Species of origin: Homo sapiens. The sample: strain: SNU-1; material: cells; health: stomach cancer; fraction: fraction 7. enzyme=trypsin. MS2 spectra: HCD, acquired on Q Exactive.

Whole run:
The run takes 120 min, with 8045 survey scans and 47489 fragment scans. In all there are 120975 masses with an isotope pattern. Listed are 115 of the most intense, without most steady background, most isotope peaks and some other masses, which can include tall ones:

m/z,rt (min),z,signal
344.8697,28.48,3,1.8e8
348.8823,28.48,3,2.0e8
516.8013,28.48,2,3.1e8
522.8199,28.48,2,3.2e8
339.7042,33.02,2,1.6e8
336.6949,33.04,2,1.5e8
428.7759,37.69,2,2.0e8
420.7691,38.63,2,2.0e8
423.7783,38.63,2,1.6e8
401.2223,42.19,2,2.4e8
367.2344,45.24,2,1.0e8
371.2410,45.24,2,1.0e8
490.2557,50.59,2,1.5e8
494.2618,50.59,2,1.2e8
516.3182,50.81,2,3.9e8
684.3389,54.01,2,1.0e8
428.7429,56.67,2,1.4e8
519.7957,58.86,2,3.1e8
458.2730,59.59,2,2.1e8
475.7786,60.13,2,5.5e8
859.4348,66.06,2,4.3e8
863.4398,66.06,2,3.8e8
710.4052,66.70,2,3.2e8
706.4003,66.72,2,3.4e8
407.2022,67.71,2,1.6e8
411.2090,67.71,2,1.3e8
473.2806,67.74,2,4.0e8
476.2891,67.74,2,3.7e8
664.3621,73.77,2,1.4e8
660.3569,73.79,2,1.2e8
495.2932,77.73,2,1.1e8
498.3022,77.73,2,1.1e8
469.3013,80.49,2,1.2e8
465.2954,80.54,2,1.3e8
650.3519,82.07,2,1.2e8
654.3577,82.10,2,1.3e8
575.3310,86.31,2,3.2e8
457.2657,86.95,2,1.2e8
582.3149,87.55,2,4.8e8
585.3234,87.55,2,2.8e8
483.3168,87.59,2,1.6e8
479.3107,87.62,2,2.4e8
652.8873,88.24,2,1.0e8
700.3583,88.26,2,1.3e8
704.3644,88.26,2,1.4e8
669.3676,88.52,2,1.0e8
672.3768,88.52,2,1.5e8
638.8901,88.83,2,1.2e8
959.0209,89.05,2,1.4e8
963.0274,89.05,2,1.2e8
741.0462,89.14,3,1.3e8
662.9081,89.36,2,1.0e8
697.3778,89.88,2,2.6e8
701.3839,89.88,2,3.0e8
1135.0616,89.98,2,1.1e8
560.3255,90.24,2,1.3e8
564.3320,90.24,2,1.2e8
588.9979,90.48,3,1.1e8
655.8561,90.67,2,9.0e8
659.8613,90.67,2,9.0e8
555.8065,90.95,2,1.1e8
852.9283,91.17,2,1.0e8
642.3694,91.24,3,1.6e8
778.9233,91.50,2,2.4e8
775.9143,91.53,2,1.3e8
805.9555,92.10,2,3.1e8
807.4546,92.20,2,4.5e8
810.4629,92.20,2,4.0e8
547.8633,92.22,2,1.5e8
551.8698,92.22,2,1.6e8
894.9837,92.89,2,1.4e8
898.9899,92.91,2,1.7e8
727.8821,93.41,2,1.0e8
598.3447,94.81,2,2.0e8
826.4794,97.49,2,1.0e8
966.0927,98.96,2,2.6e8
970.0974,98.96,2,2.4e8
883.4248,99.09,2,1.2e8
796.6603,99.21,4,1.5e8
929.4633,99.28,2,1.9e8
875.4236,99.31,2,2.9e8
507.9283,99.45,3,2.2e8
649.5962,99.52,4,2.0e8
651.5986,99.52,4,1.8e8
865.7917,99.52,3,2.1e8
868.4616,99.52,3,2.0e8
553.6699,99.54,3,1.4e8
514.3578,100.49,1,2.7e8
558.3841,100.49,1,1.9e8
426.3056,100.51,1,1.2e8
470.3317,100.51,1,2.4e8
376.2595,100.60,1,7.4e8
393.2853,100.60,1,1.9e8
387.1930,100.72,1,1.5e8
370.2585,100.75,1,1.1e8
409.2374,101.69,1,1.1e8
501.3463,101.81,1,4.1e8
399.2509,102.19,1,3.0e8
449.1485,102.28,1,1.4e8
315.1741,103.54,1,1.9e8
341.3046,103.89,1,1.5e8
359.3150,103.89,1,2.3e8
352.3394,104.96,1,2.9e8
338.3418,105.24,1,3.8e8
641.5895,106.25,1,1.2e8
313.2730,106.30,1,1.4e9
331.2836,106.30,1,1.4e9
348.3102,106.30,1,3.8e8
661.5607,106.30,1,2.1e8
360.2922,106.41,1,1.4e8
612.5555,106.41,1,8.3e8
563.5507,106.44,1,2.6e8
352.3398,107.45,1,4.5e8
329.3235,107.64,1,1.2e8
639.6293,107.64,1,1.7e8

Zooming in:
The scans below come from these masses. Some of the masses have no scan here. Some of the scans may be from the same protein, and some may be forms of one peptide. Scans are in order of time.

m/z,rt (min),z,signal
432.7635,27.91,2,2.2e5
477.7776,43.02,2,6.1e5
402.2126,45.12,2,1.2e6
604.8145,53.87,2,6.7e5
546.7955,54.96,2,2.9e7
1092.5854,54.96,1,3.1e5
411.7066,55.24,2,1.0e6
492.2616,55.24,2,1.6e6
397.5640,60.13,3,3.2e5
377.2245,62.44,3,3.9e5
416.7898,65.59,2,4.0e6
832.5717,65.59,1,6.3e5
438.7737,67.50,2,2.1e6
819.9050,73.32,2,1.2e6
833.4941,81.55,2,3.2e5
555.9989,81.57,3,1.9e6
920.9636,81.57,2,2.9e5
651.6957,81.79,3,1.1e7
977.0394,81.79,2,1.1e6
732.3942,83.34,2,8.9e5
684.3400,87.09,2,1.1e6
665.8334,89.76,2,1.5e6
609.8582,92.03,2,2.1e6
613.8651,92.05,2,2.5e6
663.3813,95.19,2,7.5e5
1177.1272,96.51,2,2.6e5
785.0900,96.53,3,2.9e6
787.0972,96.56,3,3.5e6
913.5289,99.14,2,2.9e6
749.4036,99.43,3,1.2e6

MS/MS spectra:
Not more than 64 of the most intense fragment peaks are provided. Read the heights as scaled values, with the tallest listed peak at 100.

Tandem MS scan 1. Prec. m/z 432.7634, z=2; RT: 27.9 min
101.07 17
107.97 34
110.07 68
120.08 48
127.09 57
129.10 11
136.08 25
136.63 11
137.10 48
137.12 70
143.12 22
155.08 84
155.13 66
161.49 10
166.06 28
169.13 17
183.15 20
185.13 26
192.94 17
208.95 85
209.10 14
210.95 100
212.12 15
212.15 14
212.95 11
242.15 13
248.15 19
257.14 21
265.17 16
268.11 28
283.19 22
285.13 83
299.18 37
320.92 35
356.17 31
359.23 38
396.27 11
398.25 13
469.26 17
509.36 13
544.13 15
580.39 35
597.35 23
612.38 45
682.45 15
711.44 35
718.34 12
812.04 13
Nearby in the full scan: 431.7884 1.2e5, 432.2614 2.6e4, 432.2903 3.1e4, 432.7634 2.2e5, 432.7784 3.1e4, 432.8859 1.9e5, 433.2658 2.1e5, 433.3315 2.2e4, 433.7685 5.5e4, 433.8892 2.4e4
Peak identities:
mz,ion
155.13,y1 +K(+8)
283.19,y2 +Q
396.27,y3 +I
509.36,y4 +L
580.39,y5 +A
359.23,y6^2+ +H
285.13,b2 +FH
356.17,b3 +A
469.26,b4 +L
137.12,y1-H2O
265.17,y2-H2O
257.14,a2
101.07,imm Q
110.07,imm H
120.08,imm F
Suggested sequence: FHALIQK(+8)
ID confidence: 0.99

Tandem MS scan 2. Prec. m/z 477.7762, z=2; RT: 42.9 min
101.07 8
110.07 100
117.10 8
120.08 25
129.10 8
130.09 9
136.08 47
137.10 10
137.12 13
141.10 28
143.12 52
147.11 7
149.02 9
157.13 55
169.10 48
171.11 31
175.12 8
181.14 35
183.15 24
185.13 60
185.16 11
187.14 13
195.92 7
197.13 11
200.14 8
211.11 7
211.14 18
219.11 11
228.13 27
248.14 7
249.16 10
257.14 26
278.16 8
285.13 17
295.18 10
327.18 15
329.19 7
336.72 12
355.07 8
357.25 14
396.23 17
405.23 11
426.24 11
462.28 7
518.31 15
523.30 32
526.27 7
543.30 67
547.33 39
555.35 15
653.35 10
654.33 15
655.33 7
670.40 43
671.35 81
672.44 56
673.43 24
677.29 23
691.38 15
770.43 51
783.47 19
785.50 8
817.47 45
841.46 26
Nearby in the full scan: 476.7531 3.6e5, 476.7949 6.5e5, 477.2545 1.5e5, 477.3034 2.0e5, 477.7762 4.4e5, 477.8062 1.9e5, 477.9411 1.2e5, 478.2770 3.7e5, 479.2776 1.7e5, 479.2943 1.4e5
Peak identities:
mz,ion
181.14,y1 +R(+6)
295.18,y2 +N
396.23,y3 +T
543.30,y4 +F
671.35,y5 +Q
770.43,y6 +V
841.46,y7 +A
185.13,b2 +LA
278.16,y2-NH3
526.27,y4-NH3
653.35,y5-H2O
654.33,y5-NH3
327.18,y5-H2O^2+
157.13,a2
101.07,imm Q
120.08,imm F
Suggested sequence: LAVQFTNR(+6)
ID confidence: 0.99

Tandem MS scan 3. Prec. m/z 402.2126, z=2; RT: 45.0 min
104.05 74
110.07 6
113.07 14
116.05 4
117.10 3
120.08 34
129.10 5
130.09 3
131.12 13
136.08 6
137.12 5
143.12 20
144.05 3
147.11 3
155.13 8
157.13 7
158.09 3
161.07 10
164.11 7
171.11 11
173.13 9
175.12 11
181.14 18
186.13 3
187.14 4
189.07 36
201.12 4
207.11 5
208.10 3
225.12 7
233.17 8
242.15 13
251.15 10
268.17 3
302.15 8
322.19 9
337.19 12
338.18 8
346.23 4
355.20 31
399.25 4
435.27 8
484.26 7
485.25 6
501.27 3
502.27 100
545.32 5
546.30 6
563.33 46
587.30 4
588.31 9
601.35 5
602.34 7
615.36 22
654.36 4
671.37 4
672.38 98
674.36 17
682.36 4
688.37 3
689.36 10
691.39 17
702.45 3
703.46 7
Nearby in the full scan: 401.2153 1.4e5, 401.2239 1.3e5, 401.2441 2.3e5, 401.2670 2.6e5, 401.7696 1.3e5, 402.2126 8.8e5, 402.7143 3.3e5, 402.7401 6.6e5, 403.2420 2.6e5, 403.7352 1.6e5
Peak identities:
mz,ion
175.12,y1 +R
502.27,y6
615.36,y7 +L
672.38,y8 +G
189.07,b2 +MG
302.15,b3 +L
158.09,y1-NH3
485.25,y6-NH3
161.07,a2
143.12,int. GL-CO
171.11,int. GL
242.15,int. GLA
104.05,imm M
Suggested sequence: MGLAGAAGR
ID confidence: 0.90

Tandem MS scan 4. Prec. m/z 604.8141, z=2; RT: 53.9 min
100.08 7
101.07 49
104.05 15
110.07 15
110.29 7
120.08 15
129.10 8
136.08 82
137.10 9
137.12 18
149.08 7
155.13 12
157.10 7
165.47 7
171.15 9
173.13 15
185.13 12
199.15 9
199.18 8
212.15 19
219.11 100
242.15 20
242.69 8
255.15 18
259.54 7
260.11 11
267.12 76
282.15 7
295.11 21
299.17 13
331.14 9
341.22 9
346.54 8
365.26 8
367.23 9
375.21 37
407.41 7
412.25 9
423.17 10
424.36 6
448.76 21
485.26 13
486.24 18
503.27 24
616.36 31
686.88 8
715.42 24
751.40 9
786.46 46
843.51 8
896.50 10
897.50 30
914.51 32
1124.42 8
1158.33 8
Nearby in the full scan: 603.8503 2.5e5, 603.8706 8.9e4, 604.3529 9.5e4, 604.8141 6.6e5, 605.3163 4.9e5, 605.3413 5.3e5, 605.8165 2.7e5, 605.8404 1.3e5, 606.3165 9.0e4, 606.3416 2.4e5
Peak identities:
mz,ion
155.13,y1 +K(+8)
212.15,y2 +G
375.21,y3 +Y
503.27,y4 +Q
616.36,y5 +I
715.42,y6 +V
786.46,y7 +A
914.51,y8 +Q
295.11,b2 +YM
423.17,b3 +Q
137.12,y1-H2O
485.26,y4-H2O
486.24,y4-NH3
897.50,y8-NH3
267.12,a2
242.15,int. IQ
260.11,int. MQ
299.17,int. QAV
331.14,int. MQA
341.22,int. VIQ
101.07,imm Q
104.05,imm M
136.08,imm Y
Suggested sequence: YMQAVIQYGK(+8)
ID confidence: 0.99

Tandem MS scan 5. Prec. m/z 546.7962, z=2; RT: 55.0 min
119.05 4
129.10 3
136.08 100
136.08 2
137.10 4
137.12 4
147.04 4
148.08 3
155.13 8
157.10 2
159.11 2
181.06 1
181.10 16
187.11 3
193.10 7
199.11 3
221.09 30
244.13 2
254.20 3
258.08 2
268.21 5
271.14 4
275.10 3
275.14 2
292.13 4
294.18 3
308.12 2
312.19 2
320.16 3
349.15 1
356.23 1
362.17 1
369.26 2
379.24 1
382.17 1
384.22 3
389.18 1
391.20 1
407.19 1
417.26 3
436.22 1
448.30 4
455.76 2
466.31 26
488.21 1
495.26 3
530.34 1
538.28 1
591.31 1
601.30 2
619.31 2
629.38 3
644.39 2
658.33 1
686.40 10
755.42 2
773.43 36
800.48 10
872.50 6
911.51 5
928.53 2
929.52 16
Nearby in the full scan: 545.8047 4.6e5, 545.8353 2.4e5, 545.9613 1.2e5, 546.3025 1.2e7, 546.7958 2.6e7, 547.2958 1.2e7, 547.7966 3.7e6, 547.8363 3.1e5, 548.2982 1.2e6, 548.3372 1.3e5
Peak identities:
mz,ion
155.13,y1 +K(+8)
268.21,y2 +L
369.26,y3 +T
466.31,y4 +P
629.38,y5 +Y
686.40,y6 +G
773.43,y7 +S
872.50,y8 +V
929.52,y9 +G
221.09,b2 +YG
320.16,b3 +V
407.19,b4 +S
137.12,y1-H2O
448.30,y4-H2O
755.42,y7-H2O
911.51,y9-H2O
389.18,b4-H2O
193.10,a2
538.28,precursor-NH3^2+
129.10,int. GV-CO
157.10,int. GV
159.11,int. VS-CO
181.10,int. PT-H2O
187.11,int. VS
199.11,int. PT
244.13,int. GVS
294.18,int. PTL-H2O
308.12,int. SGY
312.19,int. PTL
362.17,int. YPT
136.08,imm Y
Suggested sequence: YGVSGYPTLK(+8)
ID confidence: 0.99

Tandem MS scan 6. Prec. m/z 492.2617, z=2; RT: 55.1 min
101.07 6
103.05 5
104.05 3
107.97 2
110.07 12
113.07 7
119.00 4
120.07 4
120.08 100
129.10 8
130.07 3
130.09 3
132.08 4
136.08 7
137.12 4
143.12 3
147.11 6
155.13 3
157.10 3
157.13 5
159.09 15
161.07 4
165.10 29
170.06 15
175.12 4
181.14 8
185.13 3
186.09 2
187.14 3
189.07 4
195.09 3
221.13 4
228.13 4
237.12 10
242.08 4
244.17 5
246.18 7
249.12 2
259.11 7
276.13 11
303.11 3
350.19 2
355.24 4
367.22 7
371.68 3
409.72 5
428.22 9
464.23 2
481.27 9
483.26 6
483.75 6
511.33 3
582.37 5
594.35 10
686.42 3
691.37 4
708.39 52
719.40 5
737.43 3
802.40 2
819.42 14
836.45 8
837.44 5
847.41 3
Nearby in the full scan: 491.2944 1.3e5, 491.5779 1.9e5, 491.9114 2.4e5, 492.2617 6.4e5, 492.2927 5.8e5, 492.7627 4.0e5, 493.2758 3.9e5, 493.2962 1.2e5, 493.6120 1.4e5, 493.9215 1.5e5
Peak identities:
mz,ion
181.14,y1 +R(+6)
367.22,y2 +W
481.27,y3 +N
594.35,y4 +L
708.39,y5 +N
836.45,y6 +Q
276.13,b2 +FQ
350.19,y2-NH3
464.23,y3-NH3
691.37,y5-NH3
819.42,y6-NH3
259.11,b2-NH3
483.75,precursor-NH3^2+
228.13,int. NL
101.07,imm Q
120.08,imm F
159.09,imm W
Suggested sequence: FQNLNWR(+6)
ID confidence: 0.99

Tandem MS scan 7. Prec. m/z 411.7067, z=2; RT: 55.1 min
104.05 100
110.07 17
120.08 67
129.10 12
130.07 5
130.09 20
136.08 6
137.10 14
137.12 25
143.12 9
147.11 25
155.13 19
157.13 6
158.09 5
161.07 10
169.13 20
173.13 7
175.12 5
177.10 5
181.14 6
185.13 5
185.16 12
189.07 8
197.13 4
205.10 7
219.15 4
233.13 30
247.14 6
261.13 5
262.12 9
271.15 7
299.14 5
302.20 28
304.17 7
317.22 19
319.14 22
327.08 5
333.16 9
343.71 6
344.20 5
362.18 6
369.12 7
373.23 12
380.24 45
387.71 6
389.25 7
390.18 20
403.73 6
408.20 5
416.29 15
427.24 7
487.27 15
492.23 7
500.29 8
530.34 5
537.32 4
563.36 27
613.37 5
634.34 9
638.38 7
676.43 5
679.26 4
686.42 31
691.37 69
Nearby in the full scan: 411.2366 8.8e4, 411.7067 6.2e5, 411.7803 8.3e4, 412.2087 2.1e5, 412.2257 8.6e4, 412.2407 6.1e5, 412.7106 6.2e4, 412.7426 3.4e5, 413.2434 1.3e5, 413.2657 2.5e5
Peak identities:
mz,ion
155.13,y1 +K(+8)
302.20,y2 +F
373.23,y3 +A
487.27,y4 +N
634.34,y5 +F
691.37,y6 +G
189.07,b2 +MG
137.12,y1-H2O
161.07,a2
319.14,int. GFN
333.16,int. FNA
390.18,int. GFNA
104.05,imm M
120.08,imm F
Suggested sequence: MGFNAFK(+8)
ID confidence: 0.99

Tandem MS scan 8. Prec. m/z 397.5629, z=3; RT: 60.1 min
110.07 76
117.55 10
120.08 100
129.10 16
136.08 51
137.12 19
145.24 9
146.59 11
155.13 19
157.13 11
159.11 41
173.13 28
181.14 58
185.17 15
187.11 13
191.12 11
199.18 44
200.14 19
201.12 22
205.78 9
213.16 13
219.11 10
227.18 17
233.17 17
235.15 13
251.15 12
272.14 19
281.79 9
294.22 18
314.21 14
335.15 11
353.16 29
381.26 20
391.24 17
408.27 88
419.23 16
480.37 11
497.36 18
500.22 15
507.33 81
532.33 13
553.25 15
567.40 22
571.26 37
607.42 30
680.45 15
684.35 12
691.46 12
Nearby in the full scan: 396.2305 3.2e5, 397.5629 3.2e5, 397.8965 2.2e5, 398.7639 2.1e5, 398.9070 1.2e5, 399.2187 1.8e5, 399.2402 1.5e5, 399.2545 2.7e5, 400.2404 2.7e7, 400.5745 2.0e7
Peak identities:
mz,ion
181.14,y1 +R(+6)
294.22,y2 +L
408.27,y3 +N
507.33,y4 +V
691.46,y6 +AI
353.16,b3 +TNH
500.22,b4 +F
571.26,b5 +A
684.35,b6 +I
391.24,y3-NH3
335.15,b3-H2O
553.25,b5-H2O
185.17,int. IV-CO
191.12,int. FA-CO
213.16,int. IV
219.11,int. FA
110.07,imm H
120.08,imm F
Suggested sequence: TNHFAIVNLR(+6)
ID confidence: 0.99

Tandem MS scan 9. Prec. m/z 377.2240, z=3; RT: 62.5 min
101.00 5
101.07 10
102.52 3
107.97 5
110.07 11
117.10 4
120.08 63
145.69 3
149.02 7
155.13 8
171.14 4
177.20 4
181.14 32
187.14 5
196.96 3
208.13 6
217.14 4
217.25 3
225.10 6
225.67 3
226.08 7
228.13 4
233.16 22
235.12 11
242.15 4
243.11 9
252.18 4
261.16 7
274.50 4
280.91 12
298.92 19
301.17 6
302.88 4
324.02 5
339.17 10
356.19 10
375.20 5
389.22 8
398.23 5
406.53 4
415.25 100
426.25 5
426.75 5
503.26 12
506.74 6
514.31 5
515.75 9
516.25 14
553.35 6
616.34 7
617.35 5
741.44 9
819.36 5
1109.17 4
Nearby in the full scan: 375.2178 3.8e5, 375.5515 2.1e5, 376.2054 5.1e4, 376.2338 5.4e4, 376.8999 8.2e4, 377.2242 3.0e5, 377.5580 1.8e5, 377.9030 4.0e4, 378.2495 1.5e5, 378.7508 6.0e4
Peak identities:
mz,ion
181.14,y1 +R(+6)
415.25,y3 +PH
208.13,y3^2+
514.31,y4 +V
741.44,y6 +NL
261.16,b2 +FL
389.22,b3 +Q
503.26,b4 +N
616.34,b5 +L
301.17,y2-NH3
398.23,y3-NH3
426.75,y7-NH3^2+
233.16,a2
228.13,int. NL
235.12,int. PH
242.15,int. LQ
243.11,int. QN
356.19,int. LQN
101.07,imm Q
110.07,imm H
120.08,imm F
Suggested sequence: FLQNLVPHR(+6)
ID confidence: 0.99

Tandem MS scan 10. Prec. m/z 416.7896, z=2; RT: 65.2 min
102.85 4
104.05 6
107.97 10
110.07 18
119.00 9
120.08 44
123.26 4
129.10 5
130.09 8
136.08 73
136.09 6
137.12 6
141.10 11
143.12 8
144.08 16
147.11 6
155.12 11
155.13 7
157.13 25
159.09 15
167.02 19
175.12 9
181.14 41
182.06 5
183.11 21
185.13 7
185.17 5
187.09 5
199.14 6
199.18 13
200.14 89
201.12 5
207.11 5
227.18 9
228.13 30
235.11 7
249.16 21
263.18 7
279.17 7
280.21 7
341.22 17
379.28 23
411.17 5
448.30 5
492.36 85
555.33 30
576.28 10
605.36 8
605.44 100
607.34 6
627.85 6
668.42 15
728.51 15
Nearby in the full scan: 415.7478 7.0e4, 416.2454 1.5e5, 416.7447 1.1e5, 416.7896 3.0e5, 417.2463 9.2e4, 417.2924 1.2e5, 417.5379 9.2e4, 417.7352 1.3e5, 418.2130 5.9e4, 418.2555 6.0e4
Peak identities:
mz,ion
181.14,y1 +R(+6)
280.21,y2 +V
379.28,y3 +V
492.36,y4 +L
605.44,y5 +I
228.13,b2 +NL
341.22,b3 +I
263.18,y2-NH3
200.14,a2
199.14,int. VV
199.18,int. LI-CO
227.18,int. LI
Suggested sequence: NLILVVR(+6)
ID confidence: 0.99

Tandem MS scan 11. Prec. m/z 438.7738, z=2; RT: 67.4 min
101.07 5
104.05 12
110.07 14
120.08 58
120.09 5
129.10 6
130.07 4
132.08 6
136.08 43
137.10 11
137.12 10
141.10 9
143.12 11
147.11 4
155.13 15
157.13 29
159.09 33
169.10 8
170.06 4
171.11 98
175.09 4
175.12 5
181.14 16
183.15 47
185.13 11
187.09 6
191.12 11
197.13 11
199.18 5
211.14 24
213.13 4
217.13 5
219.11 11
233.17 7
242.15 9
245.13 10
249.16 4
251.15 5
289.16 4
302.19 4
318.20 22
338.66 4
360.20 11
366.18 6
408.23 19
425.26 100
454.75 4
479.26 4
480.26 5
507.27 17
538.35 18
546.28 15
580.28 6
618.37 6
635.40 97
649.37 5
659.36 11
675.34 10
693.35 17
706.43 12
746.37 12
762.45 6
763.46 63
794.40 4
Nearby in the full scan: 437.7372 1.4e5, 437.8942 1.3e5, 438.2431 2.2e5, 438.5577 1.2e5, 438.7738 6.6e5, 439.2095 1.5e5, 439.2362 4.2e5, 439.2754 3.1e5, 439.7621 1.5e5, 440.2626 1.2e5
Peak identities:
mz,ion
181.14,y1 +R(+6)
425.26,y3 +PF
538.35,y4 +L
635.40,y5 +P
318.20,y5^2+
706.43,y6 +A
763.46,y7 +G
171.11,b2 +LG
242.15,b3 +A
408.23,y3-NH3
618.37,y5-NH3
143.12,a2
141.10,int. AP-CO
169.10,int. AP
183.15,int. PL-CO
211.14,int. PL
217.13,int. PF-CO
245.13,int. PF
120.08,imm F
Suggested sequence: LGAPLPFR(+6)
ID confidence: 0.99

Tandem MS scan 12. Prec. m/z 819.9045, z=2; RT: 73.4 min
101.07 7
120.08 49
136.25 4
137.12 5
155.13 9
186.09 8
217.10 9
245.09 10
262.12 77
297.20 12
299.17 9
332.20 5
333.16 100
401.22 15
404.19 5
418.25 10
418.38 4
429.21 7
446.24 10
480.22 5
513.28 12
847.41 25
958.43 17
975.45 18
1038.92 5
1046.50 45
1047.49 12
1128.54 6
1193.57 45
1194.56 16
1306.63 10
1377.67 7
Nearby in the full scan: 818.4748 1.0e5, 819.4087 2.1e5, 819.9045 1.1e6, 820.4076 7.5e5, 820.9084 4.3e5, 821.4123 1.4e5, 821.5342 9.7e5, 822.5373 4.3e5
Peak identities:
mz,ion
155.13,y1 +K(+8)
297.20,y3 +AA
513.28,y5 +SE
847.41,y8 +GNY
975.45,y9 +Q
1046.50,y10 +A
1193.57,y11 +F
1306.63,y12 +L
1377.67,y13 +A
262.12,b2 +FN
333.16,b3 +A
446.24,b4 +L
137.12,y1-H2O
958.43,y9-NH3
245.09,b2-NH3
429.21,b4-NH3
418.25,a4
186.09,int. NA
299.17,int. NAL
332.20,int. ALF
404.19,int. FAQG
101.07,imm Q
120.08,imm F
Suggested sequence: FNALFAQGNYSEAAK(+8)
ID confidence: 0.99

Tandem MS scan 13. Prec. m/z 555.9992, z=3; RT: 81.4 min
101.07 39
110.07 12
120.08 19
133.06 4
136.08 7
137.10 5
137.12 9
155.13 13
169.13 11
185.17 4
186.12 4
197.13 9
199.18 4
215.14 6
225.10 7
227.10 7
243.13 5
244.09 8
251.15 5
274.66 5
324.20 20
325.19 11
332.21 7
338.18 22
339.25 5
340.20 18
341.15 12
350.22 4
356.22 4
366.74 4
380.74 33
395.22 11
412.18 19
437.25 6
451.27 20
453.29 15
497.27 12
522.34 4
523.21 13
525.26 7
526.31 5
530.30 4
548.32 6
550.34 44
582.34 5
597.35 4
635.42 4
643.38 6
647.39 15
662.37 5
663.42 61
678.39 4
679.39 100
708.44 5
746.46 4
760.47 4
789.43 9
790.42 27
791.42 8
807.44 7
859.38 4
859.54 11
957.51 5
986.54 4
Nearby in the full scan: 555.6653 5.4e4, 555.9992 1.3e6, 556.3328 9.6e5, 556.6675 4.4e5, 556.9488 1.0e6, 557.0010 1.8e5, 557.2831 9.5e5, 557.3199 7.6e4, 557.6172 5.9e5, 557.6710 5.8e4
Peak identities:
mz,ion
155.13,y1 +K(+8)
339.25,y3 +AL
453.29,y4 +N
582.34,y5 +E
679.39,y6 +P
340.20,y6^2+
807.44,y7 +Q
338.18,b3 +ISH
451.27,b4 +L
550.34,b5 +V
663.42,b6 +L
332.21,b6^2+
760.47,b7 +P
380.74,b7^2+
859.54,b8 +V
137.12,y1-H2O
662.37,y6-NH3
789.43,y7-H2O
790.42,y7-NH3
395.22,y7-H2O^2+
986.54,y9-NH3
522.34,a5
635.42,a6
169.13,int. PV-CO
197.13,int. PV
225.10,int. SH
227.10,int. PE
244.09,int. EN
251.15,int. HL
325.19,int. PVQ
341.15,int. PEN
350.22,int. HLV
412.18,int. PENA
437.25,int. SHLV
525.26,int. PENAL
101.07,imm Q
110.07,imm H
Suggested sequence: ISHLVLPVQPENALK(+8)
ID confidence: 0.99

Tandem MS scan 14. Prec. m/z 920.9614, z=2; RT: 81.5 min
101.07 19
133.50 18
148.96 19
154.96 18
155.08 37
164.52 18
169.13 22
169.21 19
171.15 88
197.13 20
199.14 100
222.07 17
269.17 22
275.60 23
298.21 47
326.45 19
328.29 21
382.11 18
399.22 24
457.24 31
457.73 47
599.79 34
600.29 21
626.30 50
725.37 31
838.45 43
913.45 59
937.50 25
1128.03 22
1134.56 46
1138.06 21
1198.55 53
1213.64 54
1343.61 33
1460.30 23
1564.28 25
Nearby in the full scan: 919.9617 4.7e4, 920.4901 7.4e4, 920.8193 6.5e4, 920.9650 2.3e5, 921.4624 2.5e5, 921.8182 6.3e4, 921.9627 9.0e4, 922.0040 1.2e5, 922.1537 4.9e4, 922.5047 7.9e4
Peak identities:
mz,ion
269.17,y2 +NK(+8)
626.30,y5 +NNE
725.37,y6 +V
838.45,y7 +I
199.14,b2 +VV
298.21,b3 +V
171.15,a2
399.22,int. VVAE
Suggested sequence: VVVAENFDEIVNNENK(+8)
ID confidence: 0.90

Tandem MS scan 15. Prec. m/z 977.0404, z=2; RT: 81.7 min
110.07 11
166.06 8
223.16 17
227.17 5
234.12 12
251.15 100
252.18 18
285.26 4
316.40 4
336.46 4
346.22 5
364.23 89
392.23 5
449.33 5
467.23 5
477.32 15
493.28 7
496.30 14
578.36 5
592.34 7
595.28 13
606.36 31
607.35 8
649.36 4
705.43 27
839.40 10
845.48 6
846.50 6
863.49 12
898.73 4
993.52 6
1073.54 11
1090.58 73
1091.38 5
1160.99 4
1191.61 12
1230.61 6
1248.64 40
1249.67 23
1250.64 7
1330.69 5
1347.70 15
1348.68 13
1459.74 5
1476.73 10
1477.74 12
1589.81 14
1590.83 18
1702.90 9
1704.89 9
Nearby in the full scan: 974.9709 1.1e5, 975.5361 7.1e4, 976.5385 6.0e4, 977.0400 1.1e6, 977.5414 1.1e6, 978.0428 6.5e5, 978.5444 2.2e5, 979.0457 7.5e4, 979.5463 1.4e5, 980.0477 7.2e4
Peak identities:
mz,ion
252.18,y2 +PK(+8)
496.30,y4 +PF
993.52,y9
1090.58,y10 +P
1191.61,y11 +T
1248.64,y12 +G
1347.70,y13 +V
1476.73,y14 +E
1589.81,y15 +I
1702.90,y16 +I
251.15,b2 +LH
364.23,b3 +I
477.32,b4 +I
606.36,b5 +E
705.43,b6 +V
863.49,b8 +GT
1073.54,y10-NH3
1330.69,y13-NH3
1459.74,y14-NH3
346.22,b3-H2O
845.48,b8-H2O
223.16,a2
578.36,a5
227.17,int. II
493.28,int. HIIE
595.28,int. PPTGNQ
110.07,imm H
1477.74,y14 M+1
Suggested sequence: LHIIEVGTPPTGNQPFPK(+8)
ID confidence: 0.99

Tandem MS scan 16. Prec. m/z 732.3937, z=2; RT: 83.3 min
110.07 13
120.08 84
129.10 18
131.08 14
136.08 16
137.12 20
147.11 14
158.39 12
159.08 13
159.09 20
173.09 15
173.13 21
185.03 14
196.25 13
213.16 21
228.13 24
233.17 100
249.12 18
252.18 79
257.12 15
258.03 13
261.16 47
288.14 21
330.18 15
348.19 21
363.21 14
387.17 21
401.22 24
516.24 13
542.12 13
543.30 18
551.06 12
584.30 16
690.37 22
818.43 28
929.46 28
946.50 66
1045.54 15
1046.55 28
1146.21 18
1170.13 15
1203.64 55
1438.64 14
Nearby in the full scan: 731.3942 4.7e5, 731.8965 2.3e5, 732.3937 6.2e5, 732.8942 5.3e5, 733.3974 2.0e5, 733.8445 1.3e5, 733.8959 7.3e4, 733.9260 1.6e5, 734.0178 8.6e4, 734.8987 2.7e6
Peak identities:
mz,ion
252.18,y2 +PK(+8)
543.30,y4 +YQ
690.37,y5 +F
818.43,y6 +Q
946.50,y7 +Q
1203.64,y10 +SAV
261.16,b2 +IF
348.19,b3 +S
137.12,y1-H2O
363.21,y3-NH3
929.46,y7-NH3
330.18,b3-H2O
401.22,b4-H2O
233.17,a2
131.08,int. SA-CO
159.08,int. SA
228.13,int. VQ
257.12,int. QQ
120.08,imm F
136.08,imm Y
Suggested sequence: IFSAVQQFYQPK(+8)
ID confidence: 0.99

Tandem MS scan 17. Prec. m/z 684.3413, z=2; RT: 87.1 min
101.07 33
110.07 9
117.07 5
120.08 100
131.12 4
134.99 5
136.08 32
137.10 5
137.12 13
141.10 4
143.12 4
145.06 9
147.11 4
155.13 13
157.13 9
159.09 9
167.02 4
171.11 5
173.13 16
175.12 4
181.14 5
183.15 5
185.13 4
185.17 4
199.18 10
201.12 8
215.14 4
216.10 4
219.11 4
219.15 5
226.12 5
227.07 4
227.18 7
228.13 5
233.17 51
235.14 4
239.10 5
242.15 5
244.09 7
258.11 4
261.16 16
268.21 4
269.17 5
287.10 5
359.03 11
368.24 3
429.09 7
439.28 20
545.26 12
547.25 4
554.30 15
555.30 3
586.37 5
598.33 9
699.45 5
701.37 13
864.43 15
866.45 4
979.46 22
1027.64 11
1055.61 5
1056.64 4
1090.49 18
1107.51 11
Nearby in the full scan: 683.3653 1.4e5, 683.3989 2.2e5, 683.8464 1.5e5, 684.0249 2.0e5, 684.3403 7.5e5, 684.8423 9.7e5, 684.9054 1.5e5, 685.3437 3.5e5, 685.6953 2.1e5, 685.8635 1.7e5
Peak identities:
mz,ion
155.13,y1 +K(+8)
268.21,y2 +L
439.28,y4 +GN
554.30,y5 +D
701.37,y6 +F
864.43,y7 +Y
979.46,y8 +D
1107.51,y9 +Q
261.16,b2 +FL
137.12,y1-H2O
1090.49,y9-NH3
545.26,y9-H2O^2+
233.17,a2
216.10,int. QD-CO
228.13,int. NL
242.15,int. LQ
244.09,int. QD
287.10,int. DGN
101.07,imm Q
120.08,imm F
136.08,imm Y
Suggested sequence: FLQDYFDGNLK(+8)
ID confidence: 0.99

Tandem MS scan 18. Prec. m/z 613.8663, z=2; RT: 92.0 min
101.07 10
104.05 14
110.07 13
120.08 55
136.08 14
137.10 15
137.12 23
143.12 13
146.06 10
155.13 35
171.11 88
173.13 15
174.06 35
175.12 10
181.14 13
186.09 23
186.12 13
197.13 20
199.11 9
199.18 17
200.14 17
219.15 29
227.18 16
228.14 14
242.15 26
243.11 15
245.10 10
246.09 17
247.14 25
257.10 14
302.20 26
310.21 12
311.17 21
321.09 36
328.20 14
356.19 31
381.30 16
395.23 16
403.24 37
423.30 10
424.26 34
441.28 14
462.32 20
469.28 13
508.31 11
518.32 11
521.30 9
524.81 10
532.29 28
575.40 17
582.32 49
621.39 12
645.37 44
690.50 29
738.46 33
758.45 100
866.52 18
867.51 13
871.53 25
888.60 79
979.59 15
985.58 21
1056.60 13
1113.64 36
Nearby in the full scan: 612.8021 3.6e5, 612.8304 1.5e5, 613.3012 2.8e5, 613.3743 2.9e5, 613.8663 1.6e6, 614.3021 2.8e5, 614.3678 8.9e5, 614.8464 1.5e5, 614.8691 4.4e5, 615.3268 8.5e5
Peak identities:
mz,ion
155.13,y1 +K(+8)
302.20,y2 +F
403.24,y3 +T
532.29,y4 +E
645.37,y5 +L
758.45,y6 +L
871.53,y7 +I
985.58,y8 +N
1113.64,y10 +GA
171.11,b2 +LG
242.15,b3 +A
356.19,b4 +N
469.28,b5 +I
137.12,y1-H2O
143.12,a2
328.20,a4
441.28,a5
243.11,int. GAN
120.08,imm F
Suggested sequence: LGANILLETFK(+8)
ID confidence: 0.99

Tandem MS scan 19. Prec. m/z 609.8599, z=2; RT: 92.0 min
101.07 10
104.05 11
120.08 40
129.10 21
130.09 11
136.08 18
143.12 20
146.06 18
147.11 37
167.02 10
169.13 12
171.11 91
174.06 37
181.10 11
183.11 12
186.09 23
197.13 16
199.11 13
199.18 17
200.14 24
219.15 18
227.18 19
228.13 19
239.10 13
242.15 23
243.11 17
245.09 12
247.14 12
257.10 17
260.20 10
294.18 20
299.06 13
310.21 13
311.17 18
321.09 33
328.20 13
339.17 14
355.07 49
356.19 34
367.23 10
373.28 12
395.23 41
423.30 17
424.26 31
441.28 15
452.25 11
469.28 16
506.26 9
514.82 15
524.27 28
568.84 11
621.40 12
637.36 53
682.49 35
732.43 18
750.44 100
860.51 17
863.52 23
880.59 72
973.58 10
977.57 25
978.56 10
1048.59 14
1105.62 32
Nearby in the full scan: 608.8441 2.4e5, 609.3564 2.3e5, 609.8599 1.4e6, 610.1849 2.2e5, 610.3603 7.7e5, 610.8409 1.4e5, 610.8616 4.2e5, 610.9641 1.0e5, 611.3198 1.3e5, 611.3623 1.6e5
Against scan 18, the neutral mass is about 8.01 Da lighter. Recurring here: scan 18's b2, b3, b4 and b5. Moved by the same mass: that scan's y1 to 147.11, y2 to 294.18, y3 to 395.23, y4 to 524.27, y5 to 637.36.
Peak identities:
mz,ion
147.11,y1 +K
294.18,y2 +F
395.23,y3 +T
524.27,y4 +E
637.36,y5 +L
750.44,y6 +L
863.52,y7 +I
977.57,y8 +N
1105.62,y10 +GA
171.11,b2 +LG
242.15,b3 +A
356.19,b4 +N
469.28,b5 +I
129.10,y1-H2O
130.09,y1-NH3
506.26,y4-H2O
732.43,y6-H2O
339.17,b4-NH3
452.25,b5-NH3
143.12,a2
328.20,a4
441.28,a5
186.09,int. AN
199.18,int. IL-CO
200.14,int. NI-CO
227.18,int. IL
228.13,int. NI
243.11,int. GAN
120.08,imm F
Suggested sequence: LGANILLETFK
ID confidence: 0.99

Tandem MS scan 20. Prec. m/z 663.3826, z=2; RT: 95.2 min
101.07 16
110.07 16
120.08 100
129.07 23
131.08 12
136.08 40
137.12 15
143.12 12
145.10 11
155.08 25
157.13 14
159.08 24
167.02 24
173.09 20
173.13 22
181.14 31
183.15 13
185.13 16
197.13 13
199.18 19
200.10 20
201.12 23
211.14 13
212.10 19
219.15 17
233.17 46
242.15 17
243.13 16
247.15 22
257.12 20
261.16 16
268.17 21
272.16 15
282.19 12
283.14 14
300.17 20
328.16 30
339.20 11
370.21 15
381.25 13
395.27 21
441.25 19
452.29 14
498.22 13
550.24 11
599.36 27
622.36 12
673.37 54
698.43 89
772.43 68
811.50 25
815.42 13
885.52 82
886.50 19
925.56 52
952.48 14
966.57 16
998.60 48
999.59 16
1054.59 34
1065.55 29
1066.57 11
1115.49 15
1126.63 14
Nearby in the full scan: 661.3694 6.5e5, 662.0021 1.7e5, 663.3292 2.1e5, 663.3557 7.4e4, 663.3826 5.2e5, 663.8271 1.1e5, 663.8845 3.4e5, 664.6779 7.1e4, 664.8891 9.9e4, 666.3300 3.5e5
Peak identities:
mz,ion
181.14,y1 +R(+6)
282.19,y2 +T
395.27,y3 +I
673.37,y5 +YD
772.43,y6 +V
885.52,y7 +L
998.60,y8 +L
599.36,y11^2+ +AGA
129.07,b2 +GA
200.10,b3 +A
257.12,b4 +G
328.16,b5 +A
441.25,b6 +L
101.07,a2
300.17,a5
242.15,int. GAL
136.08,imm Y
Suggested sequence: GAAGALLVYDITR(+6)
ID confidence: 0.99

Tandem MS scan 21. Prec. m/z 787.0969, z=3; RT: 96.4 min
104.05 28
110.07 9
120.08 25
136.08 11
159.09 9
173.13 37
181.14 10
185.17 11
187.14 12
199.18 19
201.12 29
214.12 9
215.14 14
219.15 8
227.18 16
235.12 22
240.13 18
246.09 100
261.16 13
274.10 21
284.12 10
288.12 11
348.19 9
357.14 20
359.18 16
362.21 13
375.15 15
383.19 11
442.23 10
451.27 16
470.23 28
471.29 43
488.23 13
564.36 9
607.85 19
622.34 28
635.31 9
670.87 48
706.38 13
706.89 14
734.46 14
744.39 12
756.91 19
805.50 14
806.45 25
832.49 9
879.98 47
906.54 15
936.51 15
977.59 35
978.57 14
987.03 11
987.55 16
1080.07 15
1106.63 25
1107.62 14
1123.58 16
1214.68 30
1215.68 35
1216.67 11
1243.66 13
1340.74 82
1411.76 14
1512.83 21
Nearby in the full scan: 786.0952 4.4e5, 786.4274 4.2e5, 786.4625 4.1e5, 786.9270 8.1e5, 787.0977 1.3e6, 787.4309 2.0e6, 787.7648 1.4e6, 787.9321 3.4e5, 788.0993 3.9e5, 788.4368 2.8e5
Peak identities:
mz,ion
181.14,y1 +R(+6)
451.27,y4 +GVN
564.36,y5 +I
734.46,y7 +GI
805.50,y8 +A
906.54,y9 +T
977.59,y10 +A
1106.63,y11 +E
1243.66,y12 +H
622.34,y12^2+
1340.74,y13 +P
670.87,y13^2+
1411.76,y14 +A
706.38,y14^2+
1512.83,y15 +T
756.91,y15^2+
806.45,y16^2+ +V
879.98,y17^2+ +F
936.51,y18^2+ +I
987.03,y19^2+ +T
1080.07,y21^2+ +GE
1123.58,y22^2+ +S
201.12,b2 +IS
488.23,b5 +GET
240.13,b3-H2O
470.23,b5-H2O
173.13,a2
187.14,int. TI-CO
199.18,int. II-CO
214.12,int. VN
215.14,int. TI
227.18,int. II
235.12,int. PH
261.16,int. IF
274.10,int. SGE
288.12,int. GET
348.19,int. FVT
362.21,int. TIF
375.15,int. SGET
110.07,imm H
120.08,imm F
706.89,y14^2+ M+1
Suggested sequence: ISGETIFVTAPHEATAGIIGVNR(+6)
ID confidence: 0.99

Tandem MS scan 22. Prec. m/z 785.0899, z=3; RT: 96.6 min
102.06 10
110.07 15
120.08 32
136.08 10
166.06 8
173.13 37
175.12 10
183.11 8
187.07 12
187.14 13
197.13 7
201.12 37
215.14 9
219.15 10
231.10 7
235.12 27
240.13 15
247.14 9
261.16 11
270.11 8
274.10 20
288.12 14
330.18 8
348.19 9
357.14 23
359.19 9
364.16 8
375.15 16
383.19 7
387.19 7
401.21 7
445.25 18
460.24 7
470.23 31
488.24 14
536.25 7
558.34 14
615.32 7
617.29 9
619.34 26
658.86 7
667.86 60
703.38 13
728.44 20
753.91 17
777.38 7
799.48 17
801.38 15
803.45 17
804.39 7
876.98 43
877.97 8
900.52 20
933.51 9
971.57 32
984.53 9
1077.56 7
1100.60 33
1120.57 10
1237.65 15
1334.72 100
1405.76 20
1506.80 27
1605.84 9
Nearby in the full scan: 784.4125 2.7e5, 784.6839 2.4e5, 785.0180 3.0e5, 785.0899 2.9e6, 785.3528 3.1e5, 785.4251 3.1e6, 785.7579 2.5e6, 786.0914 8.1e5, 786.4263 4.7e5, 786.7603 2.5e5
Against scan 21, the neutral mass is about 6.02 Da lighter. Shared peaks include scan 21's b2 and b5. Moved by the same mass: that scan's y1 to 175.12, y4 to 445.25, y5 to 558.34, y7 to 728.44, y8 to 799.48.
Peak identities:
mz,ion
175.12,y1 +R
445.25,y4 +GVN
558.34,y5 +I
728.44,y7 +GI
799.48,y8 +A
900.52,y9 +T
971.57,y10 +A
1100.60,y11 +E
1237.65,y12 +H
619.34,y12^2+
1334.72,y13 +P
667.86,y13^2+
1405.76,y14 +A
703.38,y14^2+
1506.80,y15 +T
753.91,y15^2+
803.45,y16^2+ +V
876.98,y17^2+ +F
933.51,y18^2+ +I
201.12,b2 +IS
387.19,b4 +GE
488.24,b5 +T
658.86,y13-H2O^2+
183.11,b2-H2O
240.13,b3-H2O
470.23,b5-H2O
173.13,a2
359.19,a4
460.24,a5
187.07,int. GE
187.14,int. TI-CO
197.13,int. TI-H2O
215.14,int. TI
219.15,int. FV-CO
231.10,int. ET
235.12,int. PH
247.14,int. FV
261.16,int. IF
270.11,int. GET-H2O
274.10,int. SGE
288.12,int. GET
330.18,int. FVT-H2O
348.19,int. FVT
364.16,int. PHE
375.15,int. SGET
536.25,int. PHEAT
102.06,imm E
110.07,imm H
120.08,imm F
Suggested sequence: ISGETIFVTAPHEATAGIIGVNR
ID confidence: 0.99

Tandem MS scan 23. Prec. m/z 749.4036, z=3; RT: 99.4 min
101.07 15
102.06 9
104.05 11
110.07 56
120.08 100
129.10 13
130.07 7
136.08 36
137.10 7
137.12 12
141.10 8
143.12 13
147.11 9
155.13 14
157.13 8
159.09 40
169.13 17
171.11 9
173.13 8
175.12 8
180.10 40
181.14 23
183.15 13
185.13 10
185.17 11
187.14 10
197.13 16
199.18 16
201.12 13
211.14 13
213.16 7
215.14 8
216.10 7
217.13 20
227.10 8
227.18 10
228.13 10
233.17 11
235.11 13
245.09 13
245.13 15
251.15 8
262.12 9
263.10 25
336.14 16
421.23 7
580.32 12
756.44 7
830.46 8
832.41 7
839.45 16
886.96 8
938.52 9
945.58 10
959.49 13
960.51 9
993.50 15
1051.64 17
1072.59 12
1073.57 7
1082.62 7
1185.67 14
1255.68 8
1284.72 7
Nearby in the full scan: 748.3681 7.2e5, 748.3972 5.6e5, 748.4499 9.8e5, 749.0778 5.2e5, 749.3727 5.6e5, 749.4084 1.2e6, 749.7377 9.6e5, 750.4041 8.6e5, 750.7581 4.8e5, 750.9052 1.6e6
Peak identities:
mz,ion
181.14,y1 +R(+6)
580.32,y5
830.46,y7 +HI
959.49,y8 +E
1072.59,y9 +I
1185.67,y10 +L
1284.72,y11 +V
756.44,y13^2+ +VQ
263.10,b2 +FD
245.09,b2-H2O
235.11,a2
101.07,imm Q
102.06,imm E
110.07,imm H
120.08,imm F
Suggested sequence: FDVNTSAVQVLIEHIGNLDR(+6)
ID confidence: 0.90

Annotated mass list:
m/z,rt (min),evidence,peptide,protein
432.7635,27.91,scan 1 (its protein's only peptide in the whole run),FHALIQK(+8),MINDY3 (rests on one peptide)
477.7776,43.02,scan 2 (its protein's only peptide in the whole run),LAVQFTNR(+6),FASTKD5 (rests on one peptide)
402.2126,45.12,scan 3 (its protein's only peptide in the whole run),MGLAGAAGR,NECTIN1 (rests on one peptide)
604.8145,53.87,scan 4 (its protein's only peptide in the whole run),YMQAVIQYGK(+8),FKBP5 (rests on one peptide)
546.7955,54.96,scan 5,YGVSGYPTLK(+8),PDIA3
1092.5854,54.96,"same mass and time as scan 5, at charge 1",YGVSGYPTLK(+8),PDIA3
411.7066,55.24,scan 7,MGFNAFK(+8),GCA
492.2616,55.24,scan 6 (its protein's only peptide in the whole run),FQNLNWR(+6),OGFR (rests on one peptide)
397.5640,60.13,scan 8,TNHFAIVNLR(+6),FANCI
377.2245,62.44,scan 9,FLQNLVPHR(+6),FANCI
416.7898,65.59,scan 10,NLILVVR(+6),CLTC
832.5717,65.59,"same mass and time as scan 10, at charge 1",NLILVVR(+6),CLTC
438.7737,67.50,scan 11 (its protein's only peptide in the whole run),LGAPLPFR(+6),ARRDC1 (rests on one peptide)
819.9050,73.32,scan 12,FNALFAQGNYSEAAK(+8),CLTC
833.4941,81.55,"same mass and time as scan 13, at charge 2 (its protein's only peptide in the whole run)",ISHLVLPVQPENALK(+8),TOR1AIP1 (rests on one peptide)
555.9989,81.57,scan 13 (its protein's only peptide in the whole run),ISHLVLPVQPENALK(+8),TOR1AIP1 (rests on one peptide)
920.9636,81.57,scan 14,VVVAENFDEIVNNENK(+8),PDIA3
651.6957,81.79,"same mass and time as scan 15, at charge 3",LHIIEVGTPPTGNQPFPK(+8),CLTC
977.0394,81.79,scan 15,LHIIEVGTPPTGNQPFPK(+8),CLTC
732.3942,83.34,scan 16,IFSAVQQFYQPK(+8),FANCI
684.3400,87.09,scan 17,FLQDYFDGNLK(+8),PDIA3
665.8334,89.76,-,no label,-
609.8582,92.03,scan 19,LGANILLETFK,FANCI
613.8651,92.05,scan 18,LGANILLETFK(+8),FANCI
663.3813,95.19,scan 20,GAAGALLVYDITR(+6),RAB2A (or a close relative)
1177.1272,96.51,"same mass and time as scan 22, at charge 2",ISGETIFVTAPHEATAGIIGVNR,CLTC
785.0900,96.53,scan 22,ISGETIFVTAPHEATAGIIGVNR,CLTC
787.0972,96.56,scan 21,ISGETIFVTAPHEATAGIIGVNR(+6),CLTC
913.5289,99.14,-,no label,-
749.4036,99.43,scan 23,FDVNTSAVQVLIEHIGNLDR(+6),CLTC

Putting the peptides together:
- Scans 5, 14 and 17: 3 peptides of Protein disulfide-isomerase A3 (PDIA3, P30101). These scans cover residues 95-104, 352-362 and 380-395 of its 505 residues.
- Scans 8, 9, 16, 18 and 19: 4 peptides of Fanconi anemia group I protein (FANCI, Q9NVI1). These scans cover residues 349-357, 421-431, 915-926 and 1069-1078 of its 1328 residues.
- Scans 10, 12, 15, 21, 22 and 23: 5 peptides of Clathrin heavy chain 1 (CLTC, Q00610). These scans cover residues 228-245, 298-320, 368-382, 831-837 and 1075-1094 of its 1675 residues.